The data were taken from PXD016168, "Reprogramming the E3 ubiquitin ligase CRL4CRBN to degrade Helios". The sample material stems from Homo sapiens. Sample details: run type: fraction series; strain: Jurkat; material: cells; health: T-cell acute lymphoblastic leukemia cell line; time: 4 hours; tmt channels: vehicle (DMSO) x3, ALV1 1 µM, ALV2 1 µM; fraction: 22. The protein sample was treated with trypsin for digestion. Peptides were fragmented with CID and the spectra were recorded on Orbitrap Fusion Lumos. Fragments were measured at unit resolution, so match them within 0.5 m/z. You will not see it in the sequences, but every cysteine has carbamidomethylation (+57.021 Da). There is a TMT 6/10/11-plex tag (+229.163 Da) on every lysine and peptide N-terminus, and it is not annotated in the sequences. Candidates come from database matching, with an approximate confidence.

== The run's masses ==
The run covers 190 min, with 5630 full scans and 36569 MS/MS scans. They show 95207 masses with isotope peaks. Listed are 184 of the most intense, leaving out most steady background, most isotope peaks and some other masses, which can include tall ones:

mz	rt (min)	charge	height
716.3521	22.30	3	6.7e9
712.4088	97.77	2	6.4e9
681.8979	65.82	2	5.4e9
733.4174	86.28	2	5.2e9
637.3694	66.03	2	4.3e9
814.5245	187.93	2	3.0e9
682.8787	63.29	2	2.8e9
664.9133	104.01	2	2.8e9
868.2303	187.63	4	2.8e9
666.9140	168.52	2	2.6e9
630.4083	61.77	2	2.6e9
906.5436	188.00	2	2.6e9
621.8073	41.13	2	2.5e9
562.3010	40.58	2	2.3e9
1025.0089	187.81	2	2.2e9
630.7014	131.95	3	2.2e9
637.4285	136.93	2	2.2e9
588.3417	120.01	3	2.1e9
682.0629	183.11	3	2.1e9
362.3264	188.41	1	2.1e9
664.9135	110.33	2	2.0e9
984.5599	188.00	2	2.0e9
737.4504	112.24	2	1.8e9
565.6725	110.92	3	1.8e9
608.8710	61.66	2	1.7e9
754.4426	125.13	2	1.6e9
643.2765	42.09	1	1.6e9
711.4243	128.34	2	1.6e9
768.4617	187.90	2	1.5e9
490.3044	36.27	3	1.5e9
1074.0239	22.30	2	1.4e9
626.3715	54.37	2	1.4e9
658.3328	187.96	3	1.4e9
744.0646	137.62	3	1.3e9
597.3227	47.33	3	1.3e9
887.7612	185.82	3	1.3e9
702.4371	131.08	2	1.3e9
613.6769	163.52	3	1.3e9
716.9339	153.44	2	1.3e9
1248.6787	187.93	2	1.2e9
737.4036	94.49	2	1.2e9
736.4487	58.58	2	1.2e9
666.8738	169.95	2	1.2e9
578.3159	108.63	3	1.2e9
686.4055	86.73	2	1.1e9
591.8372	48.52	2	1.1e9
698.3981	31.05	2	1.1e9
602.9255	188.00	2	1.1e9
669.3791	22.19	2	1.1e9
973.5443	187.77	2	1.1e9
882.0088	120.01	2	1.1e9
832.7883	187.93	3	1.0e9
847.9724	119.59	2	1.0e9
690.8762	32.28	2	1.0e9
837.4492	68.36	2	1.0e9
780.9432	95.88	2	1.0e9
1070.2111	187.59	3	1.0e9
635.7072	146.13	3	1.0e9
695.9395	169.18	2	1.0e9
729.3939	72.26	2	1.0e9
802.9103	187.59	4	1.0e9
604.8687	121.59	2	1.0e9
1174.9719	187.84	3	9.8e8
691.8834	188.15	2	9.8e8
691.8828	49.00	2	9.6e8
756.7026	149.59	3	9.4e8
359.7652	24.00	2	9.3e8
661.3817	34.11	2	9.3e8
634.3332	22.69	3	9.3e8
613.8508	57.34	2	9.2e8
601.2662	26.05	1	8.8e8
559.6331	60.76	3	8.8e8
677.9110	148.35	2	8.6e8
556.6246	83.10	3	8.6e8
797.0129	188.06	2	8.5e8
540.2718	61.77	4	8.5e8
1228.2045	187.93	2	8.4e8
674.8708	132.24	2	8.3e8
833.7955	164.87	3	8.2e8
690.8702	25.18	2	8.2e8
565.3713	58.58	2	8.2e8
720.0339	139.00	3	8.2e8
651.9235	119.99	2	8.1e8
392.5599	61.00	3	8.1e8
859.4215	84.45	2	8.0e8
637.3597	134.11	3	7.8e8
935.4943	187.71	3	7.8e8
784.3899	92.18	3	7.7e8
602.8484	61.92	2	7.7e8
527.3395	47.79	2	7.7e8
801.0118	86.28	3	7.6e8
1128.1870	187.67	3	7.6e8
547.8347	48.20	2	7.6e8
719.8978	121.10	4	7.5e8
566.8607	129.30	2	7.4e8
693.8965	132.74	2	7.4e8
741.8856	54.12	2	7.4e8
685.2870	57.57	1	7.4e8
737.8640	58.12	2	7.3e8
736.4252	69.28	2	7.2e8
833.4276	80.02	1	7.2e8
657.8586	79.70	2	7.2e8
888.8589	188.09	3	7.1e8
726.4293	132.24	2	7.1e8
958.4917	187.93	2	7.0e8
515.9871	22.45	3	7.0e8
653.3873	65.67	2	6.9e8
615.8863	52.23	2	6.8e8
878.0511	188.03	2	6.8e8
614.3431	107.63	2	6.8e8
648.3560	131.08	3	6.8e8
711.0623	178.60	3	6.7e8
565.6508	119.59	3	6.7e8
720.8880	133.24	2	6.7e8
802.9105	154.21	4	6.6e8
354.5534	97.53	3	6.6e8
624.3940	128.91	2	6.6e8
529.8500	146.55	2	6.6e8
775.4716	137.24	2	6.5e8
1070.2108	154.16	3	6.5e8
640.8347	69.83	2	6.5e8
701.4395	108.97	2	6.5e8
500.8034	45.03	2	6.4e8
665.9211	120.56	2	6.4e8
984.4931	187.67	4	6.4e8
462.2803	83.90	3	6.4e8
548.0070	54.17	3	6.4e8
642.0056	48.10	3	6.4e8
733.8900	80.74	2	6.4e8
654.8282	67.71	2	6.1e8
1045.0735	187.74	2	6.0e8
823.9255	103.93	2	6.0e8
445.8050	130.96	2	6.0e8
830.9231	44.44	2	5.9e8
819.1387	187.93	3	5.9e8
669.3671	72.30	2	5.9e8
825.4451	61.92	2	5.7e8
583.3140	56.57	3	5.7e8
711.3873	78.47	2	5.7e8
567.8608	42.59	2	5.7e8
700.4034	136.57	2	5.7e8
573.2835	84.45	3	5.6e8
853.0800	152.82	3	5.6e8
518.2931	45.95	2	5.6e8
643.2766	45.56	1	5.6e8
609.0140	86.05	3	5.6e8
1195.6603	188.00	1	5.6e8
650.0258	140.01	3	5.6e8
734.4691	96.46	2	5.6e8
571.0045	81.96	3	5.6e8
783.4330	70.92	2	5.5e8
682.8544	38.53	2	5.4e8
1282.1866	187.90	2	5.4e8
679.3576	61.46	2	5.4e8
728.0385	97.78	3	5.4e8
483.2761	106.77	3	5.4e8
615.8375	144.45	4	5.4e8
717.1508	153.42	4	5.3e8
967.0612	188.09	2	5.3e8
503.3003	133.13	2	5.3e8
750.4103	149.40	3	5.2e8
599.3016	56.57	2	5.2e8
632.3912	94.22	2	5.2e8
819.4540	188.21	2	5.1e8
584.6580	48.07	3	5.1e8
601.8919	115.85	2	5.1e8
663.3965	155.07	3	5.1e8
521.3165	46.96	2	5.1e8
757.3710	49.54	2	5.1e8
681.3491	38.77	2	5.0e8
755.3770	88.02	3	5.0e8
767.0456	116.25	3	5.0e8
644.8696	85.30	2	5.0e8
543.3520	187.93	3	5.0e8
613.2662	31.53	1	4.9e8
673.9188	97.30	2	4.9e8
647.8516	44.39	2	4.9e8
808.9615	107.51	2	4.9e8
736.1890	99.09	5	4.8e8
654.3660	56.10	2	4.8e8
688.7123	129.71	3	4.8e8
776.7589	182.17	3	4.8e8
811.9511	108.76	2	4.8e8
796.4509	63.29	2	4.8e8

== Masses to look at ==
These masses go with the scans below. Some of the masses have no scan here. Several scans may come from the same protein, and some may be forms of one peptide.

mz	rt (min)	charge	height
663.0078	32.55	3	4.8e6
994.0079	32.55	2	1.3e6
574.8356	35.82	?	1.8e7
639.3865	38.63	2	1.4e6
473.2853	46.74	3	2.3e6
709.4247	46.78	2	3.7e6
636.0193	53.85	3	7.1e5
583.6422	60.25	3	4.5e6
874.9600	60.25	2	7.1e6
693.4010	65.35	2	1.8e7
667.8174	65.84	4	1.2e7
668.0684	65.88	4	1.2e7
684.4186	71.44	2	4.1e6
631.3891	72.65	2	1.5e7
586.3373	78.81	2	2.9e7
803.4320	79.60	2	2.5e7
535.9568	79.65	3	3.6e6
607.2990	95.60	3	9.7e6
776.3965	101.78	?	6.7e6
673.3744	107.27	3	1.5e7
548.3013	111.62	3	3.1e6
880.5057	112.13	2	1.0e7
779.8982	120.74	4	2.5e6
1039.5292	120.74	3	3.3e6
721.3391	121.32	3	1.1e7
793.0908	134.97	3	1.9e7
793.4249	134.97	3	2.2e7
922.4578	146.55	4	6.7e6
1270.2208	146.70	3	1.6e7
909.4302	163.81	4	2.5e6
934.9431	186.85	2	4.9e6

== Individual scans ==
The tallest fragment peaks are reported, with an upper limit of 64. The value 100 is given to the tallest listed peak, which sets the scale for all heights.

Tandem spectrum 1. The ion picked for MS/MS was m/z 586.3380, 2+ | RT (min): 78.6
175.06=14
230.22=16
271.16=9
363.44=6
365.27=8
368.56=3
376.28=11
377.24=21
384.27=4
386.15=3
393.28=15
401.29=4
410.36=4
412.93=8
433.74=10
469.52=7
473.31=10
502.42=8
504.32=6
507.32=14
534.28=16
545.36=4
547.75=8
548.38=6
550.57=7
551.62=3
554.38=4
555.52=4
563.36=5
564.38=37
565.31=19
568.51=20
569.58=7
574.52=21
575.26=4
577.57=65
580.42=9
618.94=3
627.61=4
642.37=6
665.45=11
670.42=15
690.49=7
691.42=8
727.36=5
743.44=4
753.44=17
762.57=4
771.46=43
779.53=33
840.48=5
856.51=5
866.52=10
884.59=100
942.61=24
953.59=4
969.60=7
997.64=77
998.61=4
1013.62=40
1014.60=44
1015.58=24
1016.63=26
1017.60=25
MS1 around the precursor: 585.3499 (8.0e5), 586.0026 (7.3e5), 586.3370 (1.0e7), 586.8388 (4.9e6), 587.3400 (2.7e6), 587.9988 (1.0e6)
ID: YNYTLLR (firm)
From: UBX domain-containing protein 6 (UBXN6, Q9BZV1)
Fragment matches: 175.06 is y1, 401.29 is y3, 502.42 is y4, 665.45 is y5, 779.53 is y6, 393.28 is b1, 507.32 is b2, 670.42 is b3, 771.46 is b4, 884.59 is b5, 997.64 is b6, 271.16 is y2-NH3, 384.27 is y3-NH3, 762.57 is y6-NH3, 753.44 is b4-H2O, 866.52 is b5-H2O, 365.27 is a1, 642.37 is a3, 743.44 is a4, 856.51 is a5, 969.60 is a6, 577.57 is precursor-H2O^2, 998.61 is b6+i

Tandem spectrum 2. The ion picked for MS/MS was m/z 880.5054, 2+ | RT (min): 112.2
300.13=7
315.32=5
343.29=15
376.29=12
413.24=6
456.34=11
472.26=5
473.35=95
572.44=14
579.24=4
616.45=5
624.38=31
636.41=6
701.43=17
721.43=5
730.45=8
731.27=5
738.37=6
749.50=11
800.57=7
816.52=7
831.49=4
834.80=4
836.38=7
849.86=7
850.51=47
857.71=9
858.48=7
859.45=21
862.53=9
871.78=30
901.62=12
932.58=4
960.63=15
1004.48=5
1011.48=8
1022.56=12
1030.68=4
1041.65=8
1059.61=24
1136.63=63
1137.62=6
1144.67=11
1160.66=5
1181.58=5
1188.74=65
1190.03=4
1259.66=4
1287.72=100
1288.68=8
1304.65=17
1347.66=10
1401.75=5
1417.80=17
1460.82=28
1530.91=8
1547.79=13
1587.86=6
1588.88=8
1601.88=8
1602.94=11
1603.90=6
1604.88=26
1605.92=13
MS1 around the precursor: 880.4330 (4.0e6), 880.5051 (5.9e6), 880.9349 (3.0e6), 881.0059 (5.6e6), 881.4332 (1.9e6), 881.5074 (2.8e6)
ID: LICNETVEVPK (firm)
From: Kinesin-like protein KIF20B (KIF20B, Q96Q89)
Fragment matches: 376.29 is y1, 473.35 is y2, 572.44 is y3, 701.43 is y4, 800.57 is y5, 901.62 is y6, 1030.68 is y7, 1144.67 is y8, 1304.65 is y9, 1417.80 is y10, 343.29 is b1, 456.34 is b2, 616.45 is b3, 730.45 is b4, 859.45 is b5, 960.63 is b6, 1059.61 is b7, 1188.74 is b8, 1287.72 is b9, 1041.65 is b7-H2O, 315.32 is a1, 831.49 is a5, 932.58 is a6, 1160.66 is a8, 1259.66 is a9, 871.78 is precursor-H2O^2, 1288.68 is b9+i

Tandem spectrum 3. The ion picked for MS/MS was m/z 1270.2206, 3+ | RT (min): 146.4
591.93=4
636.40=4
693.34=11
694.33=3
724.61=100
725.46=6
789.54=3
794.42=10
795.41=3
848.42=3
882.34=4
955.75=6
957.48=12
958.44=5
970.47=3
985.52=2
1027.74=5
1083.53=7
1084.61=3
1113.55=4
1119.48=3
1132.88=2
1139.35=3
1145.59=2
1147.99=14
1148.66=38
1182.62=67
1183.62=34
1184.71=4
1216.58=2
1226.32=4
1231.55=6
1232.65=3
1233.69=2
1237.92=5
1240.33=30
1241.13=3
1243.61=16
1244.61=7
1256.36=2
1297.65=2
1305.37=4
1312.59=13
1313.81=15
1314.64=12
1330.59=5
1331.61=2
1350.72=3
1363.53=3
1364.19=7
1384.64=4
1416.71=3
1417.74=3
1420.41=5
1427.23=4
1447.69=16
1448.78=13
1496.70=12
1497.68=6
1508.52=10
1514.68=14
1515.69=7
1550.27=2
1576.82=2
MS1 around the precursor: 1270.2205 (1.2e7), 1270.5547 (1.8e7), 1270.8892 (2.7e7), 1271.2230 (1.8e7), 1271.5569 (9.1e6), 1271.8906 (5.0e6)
ID: QASTGS[Phospho]ELCSPSPGSGSFGEEPPAPQYTGPFCGR (speculative) / QAS[Phospho]TGSELCSPSPGSGSFGEEPPAPQYTGPFCGR (speculative) / QAST[Phospho]GSELCSPSPGSGSFGEEPPAPQYTGPFCGR (speculative)
The site of the modification is ambiguous.
From: SAM and SH3 domain-containing protein 3 (SASH3, O75995)
Fragment matches (top candidate): 636.40 is y5, 693.34 is y6, 794.42 is y7, 957.48 is y8, 1182.62 is y10, 1350.72 is y12, 1447.69 is y13, 724.61 is y13^2, 1576.82 is y14, 1027.74 is y19^2, 1147.99 is y22^2, 1240.33 is y24^2, 1363.53 is y26^2, 1420.41 is y27^2, 970.47 is b7, 1083.53 is b8, 1243.61 is b9, 1330.59 is b10, 1514.68 is b12, 1508.52 is b27^2, 985.52 is b8-H3PO4, 1145.59 is b9-H3PO4, 1312.59 is b10-H2O, 1416.71 is b12-H3PO4, 1496.70 is b12-H2O, 1313.81 is b25-H3PO4^2, 694.33 is y6+i, 795.41 is y7+i, 958.44 is y8+i, 1084.61 is b8+i, 1183.62 is y10+i, 1244.61 is b9+i, 1331.61 is b10+i, 1448.78 is y13+i, 1515.69 is b12+i

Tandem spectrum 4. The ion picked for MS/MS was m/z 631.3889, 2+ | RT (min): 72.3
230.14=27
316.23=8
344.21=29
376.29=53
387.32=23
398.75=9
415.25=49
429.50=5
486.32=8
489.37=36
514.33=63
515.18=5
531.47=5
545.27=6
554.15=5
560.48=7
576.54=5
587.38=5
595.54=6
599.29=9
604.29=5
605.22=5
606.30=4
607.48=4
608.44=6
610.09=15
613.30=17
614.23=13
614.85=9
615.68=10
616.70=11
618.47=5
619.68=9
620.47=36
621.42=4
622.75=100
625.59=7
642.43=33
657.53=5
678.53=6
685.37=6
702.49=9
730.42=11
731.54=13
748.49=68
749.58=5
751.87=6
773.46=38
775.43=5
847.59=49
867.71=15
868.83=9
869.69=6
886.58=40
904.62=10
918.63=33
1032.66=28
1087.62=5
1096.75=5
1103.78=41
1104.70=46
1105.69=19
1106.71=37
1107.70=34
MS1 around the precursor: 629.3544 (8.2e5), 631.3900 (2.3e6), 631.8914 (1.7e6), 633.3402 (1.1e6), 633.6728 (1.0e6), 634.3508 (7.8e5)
ID: NAVQMLK (firm)
From: 3'-5' RNA helicase YTHDC2 (YTHDC2, Q9H6S0)
Fragment matches: 376.29 is y1, 489.37 is y2, 620.47 is y3, 748.49 is y4, 847.59 is y5, 918.63 is y6, 344.21 is b1, 415.25 is b2, 514.33 is b3, 642.43 is b4, 773.46 is b5, 886.58 is b6, 731.54 is y4-NH3, 316.23 is a1, 387.32 is a2, 486.32 is a3, 622.75 is precursor-H2O^2, 515.18 is b3+i, 621.42 is y3+i, 749.58 is y4+i

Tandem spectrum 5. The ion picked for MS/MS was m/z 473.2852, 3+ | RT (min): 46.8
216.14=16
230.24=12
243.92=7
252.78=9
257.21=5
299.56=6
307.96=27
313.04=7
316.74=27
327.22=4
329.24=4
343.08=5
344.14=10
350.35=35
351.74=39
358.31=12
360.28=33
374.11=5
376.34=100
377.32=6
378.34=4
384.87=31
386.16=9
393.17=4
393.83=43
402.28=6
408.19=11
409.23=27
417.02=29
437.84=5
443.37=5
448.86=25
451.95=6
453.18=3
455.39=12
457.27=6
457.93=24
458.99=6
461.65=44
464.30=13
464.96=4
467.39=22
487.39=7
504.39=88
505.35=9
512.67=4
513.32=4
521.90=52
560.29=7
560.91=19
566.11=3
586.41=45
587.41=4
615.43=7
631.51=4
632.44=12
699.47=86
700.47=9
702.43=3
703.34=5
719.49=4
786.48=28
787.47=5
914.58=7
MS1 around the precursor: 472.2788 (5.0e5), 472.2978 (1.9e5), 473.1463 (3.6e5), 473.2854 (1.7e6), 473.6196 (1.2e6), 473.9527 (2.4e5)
ID: NLEISQQK (firm)
From: 3'-5' RNA helicase YTHDC2 (YTHDC2, Q9H6S0)
Fragment matches: 376.34 is y1, 504.39 is y2, 252.78 is y2^2, 632.44 is y3, 316.74 is y3^2, 719.49 is y4, 360.28 is y4^2, 417.02 is y5^2, 344.14 is b1, 457.27 is b2, 586.41 is b3, 699.47 is b4, 350.35 is b4^2, 786.48 is b5, 393.83 is b5^2, 914.58 is b6, 457.93 is b6^2, 521.90 is b7^2, 358.31 is y1-H2O, 487.39 is y2-NH3, 615.43 is y3-NH3, 702.43 is y4-NH3, 384.87 is b5-H2O^2, 448.86 is b6-H2O^2, 467.39 is precursor-H2O^3, 377.32 is y1+i, 505.35 is y2+i, 587.41 is b3+i, 700.47 is b4+i, 787.47 is b5+i

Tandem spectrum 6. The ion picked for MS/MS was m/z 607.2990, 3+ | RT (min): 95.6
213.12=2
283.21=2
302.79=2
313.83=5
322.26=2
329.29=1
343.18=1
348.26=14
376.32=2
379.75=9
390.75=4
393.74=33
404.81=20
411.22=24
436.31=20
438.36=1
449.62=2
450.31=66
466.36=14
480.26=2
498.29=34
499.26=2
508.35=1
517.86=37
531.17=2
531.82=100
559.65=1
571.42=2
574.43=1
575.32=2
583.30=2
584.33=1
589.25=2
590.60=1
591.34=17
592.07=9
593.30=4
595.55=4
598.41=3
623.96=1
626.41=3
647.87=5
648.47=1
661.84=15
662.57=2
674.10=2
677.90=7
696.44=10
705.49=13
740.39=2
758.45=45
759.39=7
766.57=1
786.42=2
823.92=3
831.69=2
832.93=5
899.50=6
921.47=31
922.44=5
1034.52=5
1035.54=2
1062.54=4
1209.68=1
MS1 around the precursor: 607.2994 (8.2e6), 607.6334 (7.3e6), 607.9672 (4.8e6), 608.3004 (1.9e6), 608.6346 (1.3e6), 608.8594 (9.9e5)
ID: VHCCLYFISPTGH (firm)
From: Neuronal-specific septin-3 (SEPTIN3, Q9UH03)
Fragment matches: 213.12 is y2, 411.22 is y4, 498.29 is y5, 758.45 is y7, 379.75 is y7^2, 921.47 is y8, 1034.52 is y9, 517.86 is y9^2, 677.90 is y11^2, 466.36 is b2, 626.41 is b3, 313.83 is b3^2, 786.42 is b4, 393.74 is b4^2, 899.50 is b5, 450.31 is b5^2, 1062.54 is b6, 531.82 is b6^2, 661.84 is b8^2, 705.49 is b9^2, 832.93 is b12^2, 480.26 is y5-H2O, 696.44 is b9-H2O^2, 823.92 is b12-H2O^2, 598.41 is a3, 499.26 is y5+i, 759.39 is y7+i, 922.44 is y8+i, 1035.54 is y9+i

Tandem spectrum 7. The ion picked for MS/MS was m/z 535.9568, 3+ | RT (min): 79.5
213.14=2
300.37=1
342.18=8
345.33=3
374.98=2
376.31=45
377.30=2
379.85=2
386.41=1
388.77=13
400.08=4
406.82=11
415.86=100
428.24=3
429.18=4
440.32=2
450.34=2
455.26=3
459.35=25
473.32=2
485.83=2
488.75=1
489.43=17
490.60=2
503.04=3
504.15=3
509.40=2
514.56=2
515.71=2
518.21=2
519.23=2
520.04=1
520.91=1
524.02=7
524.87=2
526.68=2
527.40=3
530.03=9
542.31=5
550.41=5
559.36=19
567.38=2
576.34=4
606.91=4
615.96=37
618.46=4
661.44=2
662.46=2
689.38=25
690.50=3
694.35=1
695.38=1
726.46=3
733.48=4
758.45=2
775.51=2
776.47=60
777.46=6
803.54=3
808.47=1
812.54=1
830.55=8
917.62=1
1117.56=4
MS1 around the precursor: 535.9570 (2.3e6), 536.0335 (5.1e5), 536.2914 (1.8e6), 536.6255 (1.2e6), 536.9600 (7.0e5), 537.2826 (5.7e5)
ID: DCALSPDELK (firm)
From: Mitochondrial Rho GTPase 1 (RHOT1, Q8IXI2)
Fragment matches: 376.31 is y1, 489.43 is y2, 618.46 is y3, 733.48 is y4, 830.55 is y5, 415.86 is y5^2, 459.35 is y6^2, 345.33 is b1, 576.34 is b3, 689.38 is b4, 776.47 is b5, 388.77 is b5^2, 1117.56 is b8, 559.36 is b8^2, 615.96 is b9^2, 406.82 is y5-H2O^2, 450.34 is y6-H2O^2, 379.85 is b5-H2O^2, 428.24 is b6-H2O^2, 485.83 is b7-H2O^2, 550.41 is b8-H2O^2, 606.91 is b9-H2O^2, 530.03 is precursor-H2O^3, 377.30 is y1+i, 490.60 is y2+i, 690.50 is b4+i, 777.46 is b5+i

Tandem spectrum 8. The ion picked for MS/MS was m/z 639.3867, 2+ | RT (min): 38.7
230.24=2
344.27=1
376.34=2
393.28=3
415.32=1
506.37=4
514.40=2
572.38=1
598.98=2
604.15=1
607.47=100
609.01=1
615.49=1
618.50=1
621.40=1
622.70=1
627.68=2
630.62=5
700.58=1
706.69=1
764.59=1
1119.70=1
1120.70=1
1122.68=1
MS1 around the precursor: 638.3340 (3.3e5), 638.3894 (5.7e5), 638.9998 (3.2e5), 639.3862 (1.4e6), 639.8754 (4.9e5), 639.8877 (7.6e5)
Against scan 4, the neutral mass is about 16.00 Da heavier. Shared peaks include scan 4's b1, b2, b3 and y1.
ID: NAVQM[Oxidation]LK (good)
From: 3'-5' RNA helicase YTHDC2 (YTHDC2, Q9H6S0)
Fragment matches: 376.34 is y1, 344.27 is b1, 415.32 is b2, 514.40 is b3, 630.62 is precursor-H2O^2

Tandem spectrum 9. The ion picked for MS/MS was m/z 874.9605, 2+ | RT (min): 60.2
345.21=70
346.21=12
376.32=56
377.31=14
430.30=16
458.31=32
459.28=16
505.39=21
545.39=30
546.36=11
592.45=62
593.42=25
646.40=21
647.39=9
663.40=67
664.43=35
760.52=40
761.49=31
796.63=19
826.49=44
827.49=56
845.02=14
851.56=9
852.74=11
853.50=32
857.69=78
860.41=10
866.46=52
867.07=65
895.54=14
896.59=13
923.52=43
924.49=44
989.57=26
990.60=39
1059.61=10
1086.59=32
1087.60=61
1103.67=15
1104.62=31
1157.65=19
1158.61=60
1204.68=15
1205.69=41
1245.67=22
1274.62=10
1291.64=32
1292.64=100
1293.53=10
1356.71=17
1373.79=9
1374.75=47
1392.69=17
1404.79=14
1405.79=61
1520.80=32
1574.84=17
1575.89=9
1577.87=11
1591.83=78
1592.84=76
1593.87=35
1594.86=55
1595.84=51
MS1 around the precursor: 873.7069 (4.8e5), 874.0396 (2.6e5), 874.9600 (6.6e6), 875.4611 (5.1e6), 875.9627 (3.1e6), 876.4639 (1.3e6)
ID: DISTNYYASQ[Deamidated]K (firm)
From: Endoplasmin (HSP90B1, P14625)
Fragment matches: 376.32 is y1, 505.39 is y2, 592.45 is y3, 663.40 is y4, 826.49 is y5, 989.57 is y6, 1103.67 is y7, 1204.68 is y8, 1291.64 is y9, 1404.79 is y10, 345.21 is b1, 458.31 is b2, 545.39 is b3, 646.40 is b4, 760.52 is b5, 923.52 is b6, 1086.59 is b7, 1157.65 is b8, 1373.79 is b10, 1274.62 is y9-NH3, 1356.71 is b10-NH3, 430.30 is a2, 895.54 is a6, 377.31 is y1+i, 546.36 is b3+i, 593.42 is y3+i, 647.39 is b4+i, 664.43 is y4+i

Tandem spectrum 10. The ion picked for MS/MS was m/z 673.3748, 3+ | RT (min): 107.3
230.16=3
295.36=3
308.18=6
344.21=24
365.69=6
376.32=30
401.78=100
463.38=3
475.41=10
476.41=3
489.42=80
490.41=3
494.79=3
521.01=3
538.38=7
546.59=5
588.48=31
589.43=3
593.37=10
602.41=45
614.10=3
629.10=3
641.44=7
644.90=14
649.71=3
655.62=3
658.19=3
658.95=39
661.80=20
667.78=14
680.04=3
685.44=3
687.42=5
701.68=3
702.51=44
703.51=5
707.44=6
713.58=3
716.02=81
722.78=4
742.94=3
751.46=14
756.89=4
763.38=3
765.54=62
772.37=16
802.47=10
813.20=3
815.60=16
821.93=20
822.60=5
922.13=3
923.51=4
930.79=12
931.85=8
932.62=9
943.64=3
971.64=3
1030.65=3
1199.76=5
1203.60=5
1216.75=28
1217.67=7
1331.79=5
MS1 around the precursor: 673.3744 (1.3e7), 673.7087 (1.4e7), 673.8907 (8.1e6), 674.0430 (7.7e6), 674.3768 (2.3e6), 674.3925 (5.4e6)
ID: REGDDWSQLNVLK (firm)
From: Sodium channel modifier 1 (SCNM1, Q9BWG6)
Fragment matches: 376.32 is y1, 489.42 is y2, 588.48 is y3, 702.51 is y4, 815.60 is y5, 943.64 is y6, 1030.65 is y7, 1216.75 is y8, 1331.79 is y9, 687.42 is b4, 344.21 is b4^2, 802.47 is b5, 401.78 is b5^2, 494.79 is b6^2, 538.38 is b7^2, 1203.60 is b8, 602.41 is b8^2, 658.95 is b9^2, 716.02 is b10^2, 765.54 is b11^2, 821.93 is b12^2, 685.44 is y4-NH3, 1199.76 is y8-NH3, 593.37 is b8-H2O^2, 667.78 is precursor-H2O^3, 490.41 is y2+i, 589.43 is y3+i, 703.51 is y4+i, 1217.67 is y8+i

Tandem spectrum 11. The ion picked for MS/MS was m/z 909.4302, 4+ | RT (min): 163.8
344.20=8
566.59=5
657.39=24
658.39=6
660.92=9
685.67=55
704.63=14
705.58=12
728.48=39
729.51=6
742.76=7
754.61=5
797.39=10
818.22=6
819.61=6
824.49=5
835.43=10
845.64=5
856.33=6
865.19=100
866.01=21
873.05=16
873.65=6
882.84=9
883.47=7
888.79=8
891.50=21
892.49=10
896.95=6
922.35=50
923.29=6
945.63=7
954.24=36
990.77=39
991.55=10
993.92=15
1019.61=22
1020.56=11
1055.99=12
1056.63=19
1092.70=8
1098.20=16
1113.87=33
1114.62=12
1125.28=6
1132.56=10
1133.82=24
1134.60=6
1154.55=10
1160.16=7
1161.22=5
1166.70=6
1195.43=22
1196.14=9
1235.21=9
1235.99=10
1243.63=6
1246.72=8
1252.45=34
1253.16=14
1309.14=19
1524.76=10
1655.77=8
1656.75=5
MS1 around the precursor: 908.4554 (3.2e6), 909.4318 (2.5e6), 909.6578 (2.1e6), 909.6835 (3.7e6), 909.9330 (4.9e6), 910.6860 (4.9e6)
ID: NPTDAYQLNYDMHNPFDICAASYRPIYR (firm)
From: Coatomer subunit alpha (COPA, P53621)
Fragment matches: 685.67 is y11^2, 865.19 is y14^2, 922.35 is y15^2, 990.77 is y16^2, 660.92 is y16^3, 1055.99 is y17^2, 1113.87 is y18^2, 1195.43 is y19^2, 797.39 is y19^3, 1252.45 is y20^2, 835.43 is y20^3, 873.05 is y21^3, 1098.20 is y27^3, 344.20 is b1, 657.39 is b4, 728.48 is b5, 891.50 is b6, 1019.61 is b7, 1132.56 is b8, 1246.72 is b9, 1524.76 is b11, 1655.77 is b12, 896.95 is b13^2, 954.24 is b14^2, 1133.82 is b17^2, 1154.55 is b27^3, 1114.62 is b8-H2O, 704.63 is y5 or y17^3, 658.39 is b4+i, 729.51 is b5+i, 892.49 is b6+i, 1020.56 is b7+i, 1656.75 is b12+i

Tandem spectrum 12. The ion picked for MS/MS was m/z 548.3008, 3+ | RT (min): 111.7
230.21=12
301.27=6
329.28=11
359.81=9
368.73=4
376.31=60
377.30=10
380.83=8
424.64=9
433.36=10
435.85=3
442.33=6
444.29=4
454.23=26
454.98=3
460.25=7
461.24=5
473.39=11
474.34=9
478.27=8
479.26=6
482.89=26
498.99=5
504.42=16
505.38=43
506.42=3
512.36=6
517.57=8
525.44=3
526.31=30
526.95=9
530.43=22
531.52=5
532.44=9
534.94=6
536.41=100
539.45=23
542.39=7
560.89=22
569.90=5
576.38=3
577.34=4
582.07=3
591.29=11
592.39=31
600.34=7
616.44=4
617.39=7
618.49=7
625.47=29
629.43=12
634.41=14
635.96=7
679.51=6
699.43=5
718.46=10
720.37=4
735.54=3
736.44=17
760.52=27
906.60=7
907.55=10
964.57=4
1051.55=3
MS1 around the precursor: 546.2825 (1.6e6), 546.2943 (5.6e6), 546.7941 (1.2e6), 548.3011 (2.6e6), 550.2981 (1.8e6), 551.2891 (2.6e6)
ID: TIANMFGSSEK (firm)
From: Lymphoid-specific helicase (HELLS, Q9NRZ9)
Fragment matches: 376.31 is y1, 505.38 is y2, 592.39 is y3, 679.51 is y4, 736.44 is y5, 368.73 is y5^2, 442.33 is y6^2, 600.34 is y9^2, 444.29 is b2, 629.43 is b4, 760.52 is b5, 380.83 is b5^2, 907.55 is b6, 454.23 is b6^2, 964.57 is b7, 482.89 is b7^2, 1051.55 is b8, 526.31 is b8^2, 569.90 is b9^2, 634.41 is b10^2, 718.46 is y5-H2O, 359.81 is y5-H2O^2, 433.36 is y6-H2O^2, 591.29 is y9-H2O^2, 517.57 is b8-H2O^2, 560.89 is b9-H2O^2, 625.47 is b10-H2O^2, 377.30 is y1+i, 506.42 is y2+i

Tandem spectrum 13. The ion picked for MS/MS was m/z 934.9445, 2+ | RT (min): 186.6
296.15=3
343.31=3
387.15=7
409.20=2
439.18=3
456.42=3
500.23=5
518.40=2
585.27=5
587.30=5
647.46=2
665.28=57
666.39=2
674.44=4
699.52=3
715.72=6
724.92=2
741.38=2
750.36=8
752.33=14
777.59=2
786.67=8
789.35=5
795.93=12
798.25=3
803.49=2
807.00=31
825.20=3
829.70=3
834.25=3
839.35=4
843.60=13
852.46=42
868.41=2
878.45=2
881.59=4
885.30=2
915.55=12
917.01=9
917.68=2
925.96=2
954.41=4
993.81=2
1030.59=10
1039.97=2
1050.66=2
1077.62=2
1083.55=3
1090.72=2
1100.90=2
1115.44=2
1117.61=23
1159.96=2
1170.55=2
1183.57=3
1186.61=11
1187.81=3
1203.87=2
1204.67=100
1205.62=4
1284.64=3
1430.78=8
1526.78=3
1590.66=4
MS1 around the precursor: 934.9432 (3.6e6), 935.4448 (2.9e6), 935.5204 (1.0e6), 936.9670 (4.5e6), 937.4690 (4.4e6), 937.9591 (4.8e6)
ID: ILENSEDSSPECLF (firm)
From: Lymphoid-specific helicase (HELLS, Q9NRZ9)
Fragment matches: 439.18 is y3, 665.28 is y5, 752.33 is y6, 839.35 is y7, 954.41 is y8, 1083.55 is y9, 1526.78 is y13, 343.31 is b1, 456.42 is b2, 699.52 is b4, 786.67 is b5, 915.55 is b6, 1030.59 is b7, 1117.61 is b8, 1204.67 is b9, 1430.78 is b11, 1590.66 is b12, 647.46 is y5-H2O, 1186.61 is b9-H2O, 666.39 is y5+i, 1205.62 is b9+i

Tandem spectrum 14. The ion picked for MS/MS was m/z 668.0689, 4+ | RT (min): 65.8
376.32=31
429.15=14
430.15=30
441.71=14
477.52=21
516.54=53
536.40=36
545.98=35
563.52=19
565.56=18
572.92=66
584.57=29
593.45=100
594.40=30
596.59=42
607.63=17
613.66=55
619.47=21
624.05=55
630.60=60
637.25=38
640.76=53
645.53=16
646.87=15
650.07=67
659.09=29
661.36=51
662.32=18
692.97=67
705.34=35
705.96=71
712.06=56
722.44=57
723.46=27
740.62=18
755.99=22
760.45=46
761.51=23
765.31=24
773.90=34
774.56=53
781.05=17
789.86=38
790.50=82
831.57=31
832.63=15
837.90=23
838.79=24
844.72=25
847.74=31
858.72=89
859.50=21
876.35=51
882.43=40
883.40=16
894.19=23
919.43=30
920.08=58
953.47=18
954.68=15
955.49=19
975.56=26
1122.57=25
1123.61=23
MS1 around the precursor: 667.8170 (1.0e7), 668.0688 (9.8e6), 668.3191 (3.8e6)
ID: VCGDVASGFHYGVHACEGCK selected as M+1 (firm)
From: Nuclear receptor subfamily 1 group D member 1 (NR1D1, P20393) (or a close relative)
Fragment matches: 376.32 is y1, 536.40 is y2, 593.45 is y3, 722.44 is y4, 882.43 is y5, 953.47 is y6, 477.52 is y6^2, 545.98 is y7^2, 624.05 is y9^2, 705.34 is y10^2, 773.90 is y11^2, 516.54 is y11^3, 847.74 is y12^2, 565.56 is y12^3, 876.35 is y13^2, 584.57 is y13^3, 919.43 is y14^2, 613.66 is y14^3, 637.25 is y15^3, 661.36 is b4, 760.45 is b5, 831.57 is b6, 975.56 is b8, 1122.57 is b9, 630.60 is b10^2, 712.06 is b11^2, 740.62 is b12^2, 789.86 is b13^2, 858.72 is b14^2, 572.92 is b14^3, 894.19 is b15^2, 692.97 is b17^3, 781.05 is b13-H2O^2 or y19^3, 594.40 is y3+i, 662.32 is b4+i, 723.46 is y4+i, 761.51 is b5+i, 832.63 is b6+i, 883.40 is y5+i

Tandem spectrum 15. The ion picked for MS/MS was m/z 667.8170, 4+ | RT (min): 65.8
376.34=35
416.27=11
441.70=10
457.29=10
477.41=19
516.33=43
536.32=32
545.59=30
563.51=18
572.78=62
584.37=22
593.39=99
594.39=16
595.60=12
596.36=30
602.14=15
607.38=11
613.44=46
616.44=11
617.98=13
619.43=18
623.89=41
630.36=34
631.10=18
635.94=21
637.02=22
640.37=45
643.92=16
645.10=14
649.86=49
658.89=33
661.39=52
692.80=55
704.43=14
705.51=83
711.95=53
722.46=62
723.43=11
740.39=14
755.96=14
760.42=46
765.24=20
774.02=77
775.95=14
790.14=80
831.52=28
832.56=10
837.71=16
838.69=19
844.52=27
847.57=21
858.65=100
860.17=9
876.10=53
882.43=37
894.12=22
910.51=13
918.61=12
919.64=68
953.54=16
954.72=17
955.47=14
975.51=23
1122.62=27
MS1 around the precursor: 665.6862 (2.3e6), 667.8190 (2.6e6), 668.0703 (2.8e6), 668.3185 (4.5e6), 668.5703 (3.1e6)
ID: VCGDVASGFHYGVHACEGCK (firm)
From: Nuclear receptor subfamily 1 group D member 1 (NR1D1, P20393) (or a close relative)
Fragment matches: 376.34 is y1, 536.32 is y2, 593.39 is y3, 722.46 is y4, 882.43 is y5, 953.54 is y6, 477.41 is y6^2, 623.89 is y9^2, 705.51 is y10^2, 774.02 is y11^2, 516.33 is y11^3, 847.57 is y12^2, 876.10 is y13^2, 919.64 is y14^2, 613.44 is y14^3, 661.39 is b4, 760.42 is b5, 831.52 is b6, 918.61 is b7, 975.51 is b8, 1122.62 is b9, 630.36 is b10^2, 711.95 is b11^2, 740.39 is b12^2, 790.14 is b13^2, 858.65 is b14^2, 572.78 is b14^3, 894.12 is b15^2, 596.36 is b15^3, 649.86 is b16^3, 692.80 is b17^3, 704.43 is y4-H2O, 594.39 is y3+i, 723.43 is y4+i, 832.56 is b6+i

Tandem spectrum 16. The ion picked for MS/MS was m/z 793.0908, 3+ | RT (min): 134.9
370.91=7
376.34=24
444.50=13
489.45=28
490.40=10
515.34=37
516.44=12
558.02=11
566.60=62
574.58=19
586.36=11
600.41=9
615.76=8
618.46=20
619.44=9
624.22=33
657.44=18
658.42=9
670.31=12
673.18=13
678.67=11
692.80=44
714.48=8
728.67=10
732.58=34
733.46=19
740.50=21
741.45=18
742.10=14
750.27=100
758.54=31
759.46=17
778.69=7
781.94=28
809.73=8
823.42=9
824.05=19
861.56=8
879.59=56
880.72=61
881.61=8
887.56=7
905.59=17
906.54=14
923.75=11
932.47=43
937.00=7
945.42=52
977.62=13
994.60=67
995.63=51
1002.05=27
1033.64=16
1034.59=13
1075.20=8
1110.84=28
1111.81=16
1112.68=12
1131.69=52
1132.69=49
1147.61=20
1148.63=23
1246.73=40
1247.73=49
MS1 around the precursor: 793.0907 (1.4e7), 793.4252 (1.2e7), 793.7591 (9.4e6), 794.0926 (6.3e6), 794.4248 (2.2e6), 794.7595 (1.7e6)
ID: GLDAATFQNVHDFNELK (firm)
From: Centrosome and spindle pole-associated protein 1 (CSPP1, Q1MSJ5)
Fragment matches: 376.34 is y1, 489.45 is y2, 618.46 is y3, 732.58 is y4, 879.59 is y5, 994.60 is y6, 1131.69 is y7, 566.60 is y7^2, 673.18 is y9^2, 932.47 is y14^2, 515.34 is b3, 586.36 is b4, 657.44 is b5, 758.54 is b6, 905.59 is b7, 1033.64 is b8, 1147.61 is b9, 1246.73 is b10, 624.22 is b10^2, 692.80 is b11^2, 750.27 is b12^2, 823.42 is b13^2, 880.72 is b14^2, 945.42 is b15^2, 600.41 is y3-H2O, 714.48 is y4-H2O, 861.56 is y5-H2O, 977.62 is y6-NH3, 740.50 is b6-H2O, 574.58 is b9^2 or y12^3, 490.40 is y2+i, 516.44 is b3+i, 619.44 is y3+i, 658.42 is b5+i, 733.46 is y4+i, 759.46 is b6+i, 995.63 is y6+i, 1034.59 is b8+i

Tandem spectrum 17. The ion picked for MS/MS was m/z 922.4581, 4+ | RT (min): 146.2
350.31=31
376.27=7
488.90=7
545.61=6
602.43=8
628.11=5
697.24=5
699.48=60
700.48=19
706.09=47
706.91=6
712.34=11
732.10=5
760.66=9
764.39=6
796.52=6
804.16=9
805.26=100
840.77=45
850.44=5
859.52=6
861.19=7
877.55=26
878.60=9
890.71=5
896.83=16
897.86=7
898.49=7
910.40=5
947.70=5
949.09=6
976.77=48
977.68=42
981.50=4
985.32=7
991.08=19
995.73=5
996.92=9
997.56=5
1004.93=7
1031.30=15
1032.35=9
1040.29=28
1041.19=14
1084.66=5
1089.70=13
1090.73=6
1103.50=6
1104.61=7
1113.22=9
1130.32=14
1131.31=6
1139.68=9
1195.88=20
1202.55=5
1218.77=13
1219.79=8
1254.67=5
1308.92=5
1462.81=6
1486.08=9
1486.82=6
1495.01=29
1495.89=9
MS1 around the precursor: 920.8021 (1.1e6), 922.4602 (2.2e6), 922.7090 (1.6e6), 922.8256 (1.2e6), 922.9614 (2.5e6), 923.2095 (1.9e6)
ID: ASQFTIVLEDEGSQGTDAPTPGNAENEPPEK (firm)
From: TCF3 fusion partner (TFPT, P0C1Z6)
Fragment matches: 376.27 is y1, 602.43 is y3, 699.48 is y4, 350.31 is y4^2, 706.09 is y11^2, 805.26 is y13^2, 840.77 is y14^2, 1084.66 is y19^2, 1113.22 is y20^2, 764.39 is b5, 877.55 is b6, 1089.70 is b8, 1218.77 is b9, 1462.81 is b11, 760.66 is b12^2, 804.16 is b13^2, 896.83 is b15^2, 1040.29 is b18^2, 1308.92 is b24^2, 1495.01 is b27^2, 859.52 is b6-H2O, 1031.30 is b18-H2O^2, 1130.32 is b20-H2O^2, 976.77 is y17^2 or b7, 700.48 is y4+i, 878.60 is b6+i, 1090.73 is b8+i, 1219.79 is b9+i

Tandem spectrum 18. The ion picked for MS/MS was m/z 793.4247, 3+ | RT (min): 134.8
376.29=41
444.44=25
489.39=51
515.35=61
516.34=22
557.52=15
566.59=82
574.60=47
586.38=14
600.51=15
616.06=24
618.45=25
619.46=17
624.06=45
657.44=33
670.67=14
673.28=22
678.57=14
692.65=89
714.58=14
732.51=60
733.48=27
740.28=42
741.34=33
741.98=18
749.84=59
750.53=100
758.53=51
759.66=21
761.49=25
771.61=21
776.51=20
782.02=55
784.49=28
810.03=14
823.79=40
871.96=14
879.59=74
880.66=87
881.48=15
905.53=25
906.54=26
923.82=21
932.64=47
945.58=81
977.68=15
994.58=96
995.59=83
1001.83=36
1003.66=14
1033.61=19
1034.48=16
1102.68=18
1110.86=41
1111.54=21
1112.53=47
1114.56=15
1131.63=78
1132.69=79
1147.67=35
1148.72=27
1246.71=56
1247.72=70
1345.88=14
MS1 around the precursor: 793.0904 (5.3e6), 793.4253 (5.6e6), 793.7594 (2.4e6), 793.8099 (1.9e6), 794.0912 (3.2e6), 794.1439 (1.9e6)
ID: GLDAATFQNVHDFNELK selected as M+1 (good) / GLDAATFQN[Deamidated]VHDFNELK (speculative)
Either deamidation, or the instrument picked a heavier isotope.
From: Centrosome and spindle pole-associated protein 1 (CSPP1, Q1MSJ5)
Fragment matches (top candidate): 376.29 is y1, 489.39 is y2, 618.45 is y3, 732.51 is y4, 879.59 is y5, 994.58 is y6, 1131.63 is y7, 566.59 is y7^2, 616.06 is y8^2, 673.28 is y9^2, 515.35 is b3, 586.38 is b4, 657.44 is b5, 758.53 is b6, 905.53 is b7, 1033.61 is b8, 1147.67 is b9, 1246.71 is b10, 624.06 is b10^2, 692.65 is b11^2, 749.84 is b12^2, 823.79 is b13^2, 880.66 is b14^2, 1001.83 is b16^2, 600.51 is y3-H2O, 1114.56 is y7-NH3, 574.60 is b9^2 or y12^3, 516.34 is b3+i, 733.48 is y4+i, 759.66 is b6+i, 1148.72 is b9+i

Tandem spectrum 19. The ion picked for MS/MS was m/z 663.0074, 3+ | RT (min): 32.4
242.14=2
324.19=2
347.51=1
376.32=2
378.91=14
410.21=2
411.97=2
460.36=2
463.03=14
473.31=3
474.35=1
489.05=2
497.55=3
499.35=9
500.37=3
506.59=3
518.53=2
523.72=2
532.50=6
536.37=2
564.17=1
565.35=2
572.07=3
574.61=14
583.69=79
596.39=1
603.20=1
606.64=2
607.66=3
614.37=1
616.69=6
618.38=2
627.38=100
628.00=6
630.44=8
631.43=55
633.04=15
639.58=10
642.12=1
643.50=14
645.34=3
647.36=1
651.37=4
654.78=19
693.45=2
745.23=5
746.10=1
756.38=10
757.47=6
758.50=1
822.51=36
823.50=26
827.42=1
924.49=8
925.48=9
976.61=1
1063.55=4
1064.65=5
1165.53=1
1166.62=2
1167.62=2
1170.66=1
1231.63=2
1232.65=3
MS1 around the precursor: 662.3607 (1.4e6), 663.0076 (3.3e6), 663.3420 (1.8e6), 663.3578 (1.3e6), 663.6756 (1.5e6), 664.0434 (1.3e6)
ID: TPAPPEPGSPAPGEGPSGR (firm)
From: TCF3 fusion partner (TFPT, P0C1Z6)
Fragment matches: 473.31 is y5, 756.38 is y8, 378.91 is y8^2, 827.42 is y9, 924.49 is y10, 463.03 is y10^2, 583.69 is y13^2, 499.35 is b3, 822.51 is b6, 460.36 is b7^2, 1063.55 is b9, 532.50 is b9^2, 1231.63 is b11, 410.21 is b2-H2O, 572.07 is b10-H2O^2, 574.61 is y13-H2O^2 or y13-NH3^2, 474.35 is y5+i, 500.37 is b3+i

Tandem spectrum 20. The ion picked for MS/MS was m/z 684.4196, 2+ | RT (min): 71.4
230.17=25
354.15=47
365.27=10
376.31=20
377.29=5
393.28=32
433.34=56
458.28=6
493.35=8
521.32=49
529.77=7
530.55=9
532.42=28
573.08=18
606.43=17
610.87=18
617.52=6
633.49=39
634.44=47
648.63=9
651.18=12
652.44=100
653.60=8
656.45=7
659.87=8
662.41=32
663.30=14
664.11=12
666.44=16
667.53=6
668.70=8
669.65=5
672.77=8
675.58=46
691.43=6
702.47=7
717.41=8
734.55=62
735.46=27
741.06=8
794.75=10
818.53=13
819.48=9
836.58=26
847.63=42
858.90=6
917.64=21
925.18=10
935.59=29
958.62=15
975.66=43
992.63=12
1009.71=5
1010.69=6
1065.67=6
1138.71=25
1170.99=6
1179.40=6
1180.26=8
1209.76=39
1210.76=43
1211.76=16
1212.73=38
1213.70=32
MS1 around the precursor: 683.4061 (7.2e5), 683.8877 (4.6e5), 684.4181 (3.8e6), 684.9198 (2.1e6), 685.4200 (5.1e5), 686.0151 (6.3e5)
ID: YQLTTVGK (firm)
From: Coatomer subunit alpha (COPA, P53621)
Fragment matches: 376.31 is y1, 433.34 is y2, 532.42 is y3, 633.49 is y4, 734.55 is y5, 847.63 is y6, 975.66 is y7, 393.28 is b1, 521.32 is b2, 634.44 is b3, 836.58 is b5, 935.59 is b6, 992.63 is b7, 958.62 is y7-NH3, 617.52 is b3-NH3, 818.53 is b5-H2O, 917.64 is b6-H2O, 365.27 is a1, 493.35 is a2, 606.43 is a3, 675.58 is precursor-H2O^2, 377.29 is y1+i

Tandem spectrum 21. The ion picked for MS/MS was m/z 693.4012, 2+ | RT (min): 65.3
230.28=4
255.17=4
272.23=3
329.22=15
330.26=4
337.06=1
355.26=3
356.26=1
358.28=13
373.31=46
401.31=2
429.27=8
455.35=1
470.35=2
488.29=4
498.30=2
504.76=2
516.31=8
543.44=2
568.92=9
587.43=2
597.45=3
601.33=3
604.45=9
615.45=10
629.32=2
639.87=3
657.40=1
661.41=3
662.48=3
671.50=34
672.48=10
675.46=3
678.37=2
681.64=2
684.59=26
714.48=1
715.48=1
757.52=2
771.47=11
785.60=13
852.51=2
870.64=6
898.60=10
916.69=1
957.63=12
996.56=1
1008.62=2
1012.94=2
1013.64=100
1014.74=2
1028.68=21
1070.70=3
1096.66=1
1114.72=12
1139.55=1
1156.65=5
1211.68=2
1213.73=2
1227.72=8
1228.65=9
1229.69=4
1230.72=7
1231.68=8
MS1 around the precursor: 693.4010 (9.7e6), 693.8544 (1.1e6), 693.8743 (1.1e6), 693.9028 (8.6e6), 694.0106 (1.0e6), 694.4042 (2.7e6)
ID: QASVGLLDTPR (firm)
From: Calcium-regulated heat-stable protein 1 (CARHSP1, Q9Y2V2)
Fragment matches: 272.23 is y2, 373.31 is y3, 488.29 is y4, 601.33 is y5, 771.47 is y7, 957.63 is y9, 1028.68 is y10, 358.28 is b1, 429.27 is b2, 516.31 is b3, 615.45 is b4, 672.48 is b5, 785.60 is b6, 898.60 is b7, 1013.64 is b8, 1114.72 is b9, 255.17 is y2-NH3, 355.26 is y3-H2O, 597.45 is b4-H2O, 1096.66 is b9-H2O, 401.31 is a2, 757.52 is a6, 684.59 is precursor-H2O^2, 1014.74 is b8+i

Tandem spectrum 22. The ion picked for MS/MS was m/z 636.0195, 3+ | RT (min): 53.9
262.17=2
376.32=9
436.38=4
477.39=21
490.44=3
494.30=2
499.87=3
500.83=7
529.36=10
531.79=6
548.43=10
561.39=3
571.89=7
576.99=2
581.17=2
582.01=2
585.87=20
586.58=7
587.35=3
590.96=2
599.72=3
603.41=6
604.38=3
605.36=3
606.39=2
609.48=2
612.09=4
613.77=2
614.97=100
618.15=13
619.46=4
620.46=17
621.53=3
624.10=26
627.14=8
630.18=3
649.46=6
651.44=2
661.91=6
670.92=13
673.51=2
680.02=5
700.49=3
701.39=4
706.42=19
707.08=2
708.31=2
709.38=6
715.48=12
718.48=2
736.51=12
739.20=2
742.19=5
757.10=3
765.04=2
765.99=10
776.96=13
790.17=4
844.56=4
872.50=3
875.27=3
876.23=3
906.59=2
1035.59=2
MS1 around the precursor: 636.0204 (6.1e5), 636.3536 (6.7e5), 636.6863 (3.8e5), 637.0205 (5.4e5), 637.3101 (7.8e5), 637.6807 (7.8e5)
ID: GHDGLYQGLSTATK (firm)
From: T-cell surface glycoprotein CD3 zeta chain (CD247, P20963)
Fragment matches: 376.32 is y1, 477.39 is y2, 548.43 is y3, 649.46 is y4, 736.51 is y5, 906.59 is y7, 709.38 is b5, 872.50 is b6, 500.83 is b7^2, 529.36 is b8^2, 585.87 is b9^2, 680.02 is b11^2, 715.48 is b12^2, 765.99 is b13^2, 718.48 is y5-H2O, 620.46 is b10-H2O^2, 670.92 is b11-H2O^2, 706.42 is b12-H2O^2

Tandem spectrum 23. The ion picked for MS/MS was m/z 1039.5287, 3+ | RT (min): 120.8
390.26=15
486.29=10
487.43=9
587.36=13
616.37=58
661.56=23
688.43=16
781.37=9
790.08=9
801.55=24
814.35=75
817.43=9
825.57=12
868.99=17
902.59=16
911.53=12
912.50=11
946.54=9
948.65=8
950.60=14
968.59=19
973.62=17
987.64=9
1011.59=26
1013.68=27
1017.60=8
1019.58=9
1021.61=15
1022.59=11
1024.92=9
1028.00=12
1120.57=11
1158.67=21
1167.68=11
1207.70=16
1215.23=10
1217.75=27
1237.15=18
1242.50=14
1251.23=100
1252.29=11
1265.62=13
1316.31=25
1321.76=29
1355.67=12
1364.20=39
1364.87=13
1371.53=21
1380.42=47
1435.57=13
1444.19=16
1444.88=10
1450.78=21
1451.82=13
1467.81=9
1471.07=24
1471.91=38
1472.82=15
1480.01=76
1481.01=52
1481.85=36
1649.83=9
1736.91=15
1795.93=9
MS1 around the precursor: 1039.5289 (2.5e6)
ID: QQTTLTEWYSAQENSFKPESQR (firm)
From: 3'-5' RNA helicase YTHDC2 (YTHDC2, Q9H6S0)
Fragment matches: 390.26 is y3, 616.37 is y5, 973.62 is y6, 1120.57 is y7, 1207.70 is y8, 1321.76 is y9, 661.56 is y9^2, 1450.78 is y10, 790.08 is y11^2, 1649.83 is y12, 825.57 is y12^2, 1736.91 is y13, 868.99 is y13^2, 950.60 is y14^2, 1158.67 is y17^2, 1215.23 is y18^2, 1265.62 is y19^2, 1316.31 is y20^2, 1380.42 is y21^2, 486.29 is b2, 587.36 is b3, 688.43 is b4, 801.55 is b5, 902.59 is b6, 1217.75 is b8, 1467.81 is b10, 1795.93 is b13, 1251.23 is b17^2, 1364.20 is b19^2, 1471.91 is b21^2, 1013.68 is b7-H2O, 946.54 is b14-H2O^2, 1451.82 is y10+i

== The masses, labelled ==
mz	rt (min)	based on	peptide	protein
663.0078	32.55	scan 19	TPAPPEPGSPAPGEGPSGR	TFPT
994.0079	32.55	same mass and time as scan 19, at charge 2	TPAPPEPGSPAPGEGPSGR	TFPT
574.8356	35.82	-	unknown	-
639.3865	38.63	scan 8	NAVQM[Oxidation]LK	YTHDC2
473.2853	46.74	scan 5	NLEISQQK	YTHDC2
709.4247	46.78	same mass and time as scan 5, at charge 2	NLEISQQK	YTHDC2
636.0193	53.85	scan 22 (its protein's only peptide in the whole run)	GHDGLYQGLSTATK	CD247 (rests on one peptide)
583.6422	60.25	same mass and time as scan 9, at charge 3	DISTNYYASQ[Deamidated]K	HSP90B1
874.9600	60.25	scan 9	DISTNYYASQ[Deamidated]K	HSP90B1
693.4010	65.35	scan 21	QASVGLLDTPR	CARHSP1
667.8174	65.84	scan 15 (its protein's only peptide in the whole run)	VCGDVASGFHYGVHACEGCK	NR1D1 (or a close relative) (rests on one peptide)
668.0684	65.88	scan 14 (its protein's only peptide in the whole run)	VCGDVASGFHYGVHACEGCK selected as M+1	NR1D1 (or a close relative) (rests on one peptide)
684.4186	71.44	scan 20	YQLTTVGK	COPA
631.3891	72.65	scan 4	NAVQMLK	YTHDC2
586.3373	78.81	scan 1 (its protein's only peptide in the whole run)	YNYTLLR	UBXN6 (rests on one peptide)
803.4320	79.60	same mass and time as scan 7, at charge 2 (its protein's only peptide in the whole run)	DCALSPDELK	RHOT1 (rests on one peptide)
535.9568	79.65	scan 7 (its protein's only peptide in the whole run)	DCALSPDELK	RHOT1 (rests on one peptide)
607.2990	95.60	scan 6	VHCCLYFISPTGH	SEPTIN3
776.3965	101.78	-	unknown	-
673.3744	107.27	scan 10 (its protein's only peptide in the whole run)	REGDDWSQLNVLK	SCNM1 (rests on one peptide)
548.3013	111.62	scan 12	TIANMFGSSEK	HELLS
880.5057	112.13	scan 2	LICNETVEVPK	KIF20B
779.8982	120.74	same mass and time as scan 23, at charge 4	QQTTLTEWYSAQENSFKPESQR	YTHDC2
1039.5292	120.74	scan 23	QQTTLTEWYSAQENSFKPESQR	YTHDC2
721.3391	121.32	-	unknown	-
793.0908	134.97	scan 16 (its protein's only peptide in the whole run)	GLDAATFQNVHDFNELK	CSPP1 (rests on one peptide)
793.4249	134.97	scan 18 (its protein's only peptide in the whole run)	GLDAATFQNVHDFNELK selected as M+1	CSPP1 (rests on one peptide)
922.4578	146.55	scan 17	ASQFTIVLEDEGSQGTDAPTPGNAENEPPEK	TFPT
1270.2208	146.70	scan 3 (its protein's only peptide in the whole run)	QASTGS[Phospho]ELCSPSPGSGSFGEEPPAPQYTGPFCGR (site uncertain)	SASH3 (rests on one peptide)
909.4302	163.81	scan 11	NPTDAYQLNYDMHNPFDICAASYRPIYR	COPA
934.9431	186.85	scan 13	ILENSEDSSPECLF	HELLS

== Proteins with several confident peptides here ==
- Scans 4, 5, 8 and 23: 3 peptides of 3'-5' RNA helicase YTHDC2 (YTHDC2, Q9H6S0). These scans cover residues 407-428, 808-814 and 1300-1307 of its 1430 residues.
- Scans 11 and 20: 2 peptides of Coatomer subunit alpha (COPA, P53621). These scans cover residues 1014-1021 and 1151-1178 of its 1224 residues.
- Scans 12 and 13: 2 peptides of Lymphoid-specific helicase (HELLS, Q9NRZ9). These scans cover residues 487-497 and 825-838 of its 838 residues.
- Scans 17 and 19: 2 peptides of TCF3 fusion partner (TFPT, P0C1Z6). These scans cover residues 133-163 and 172-190 of its 253 residues.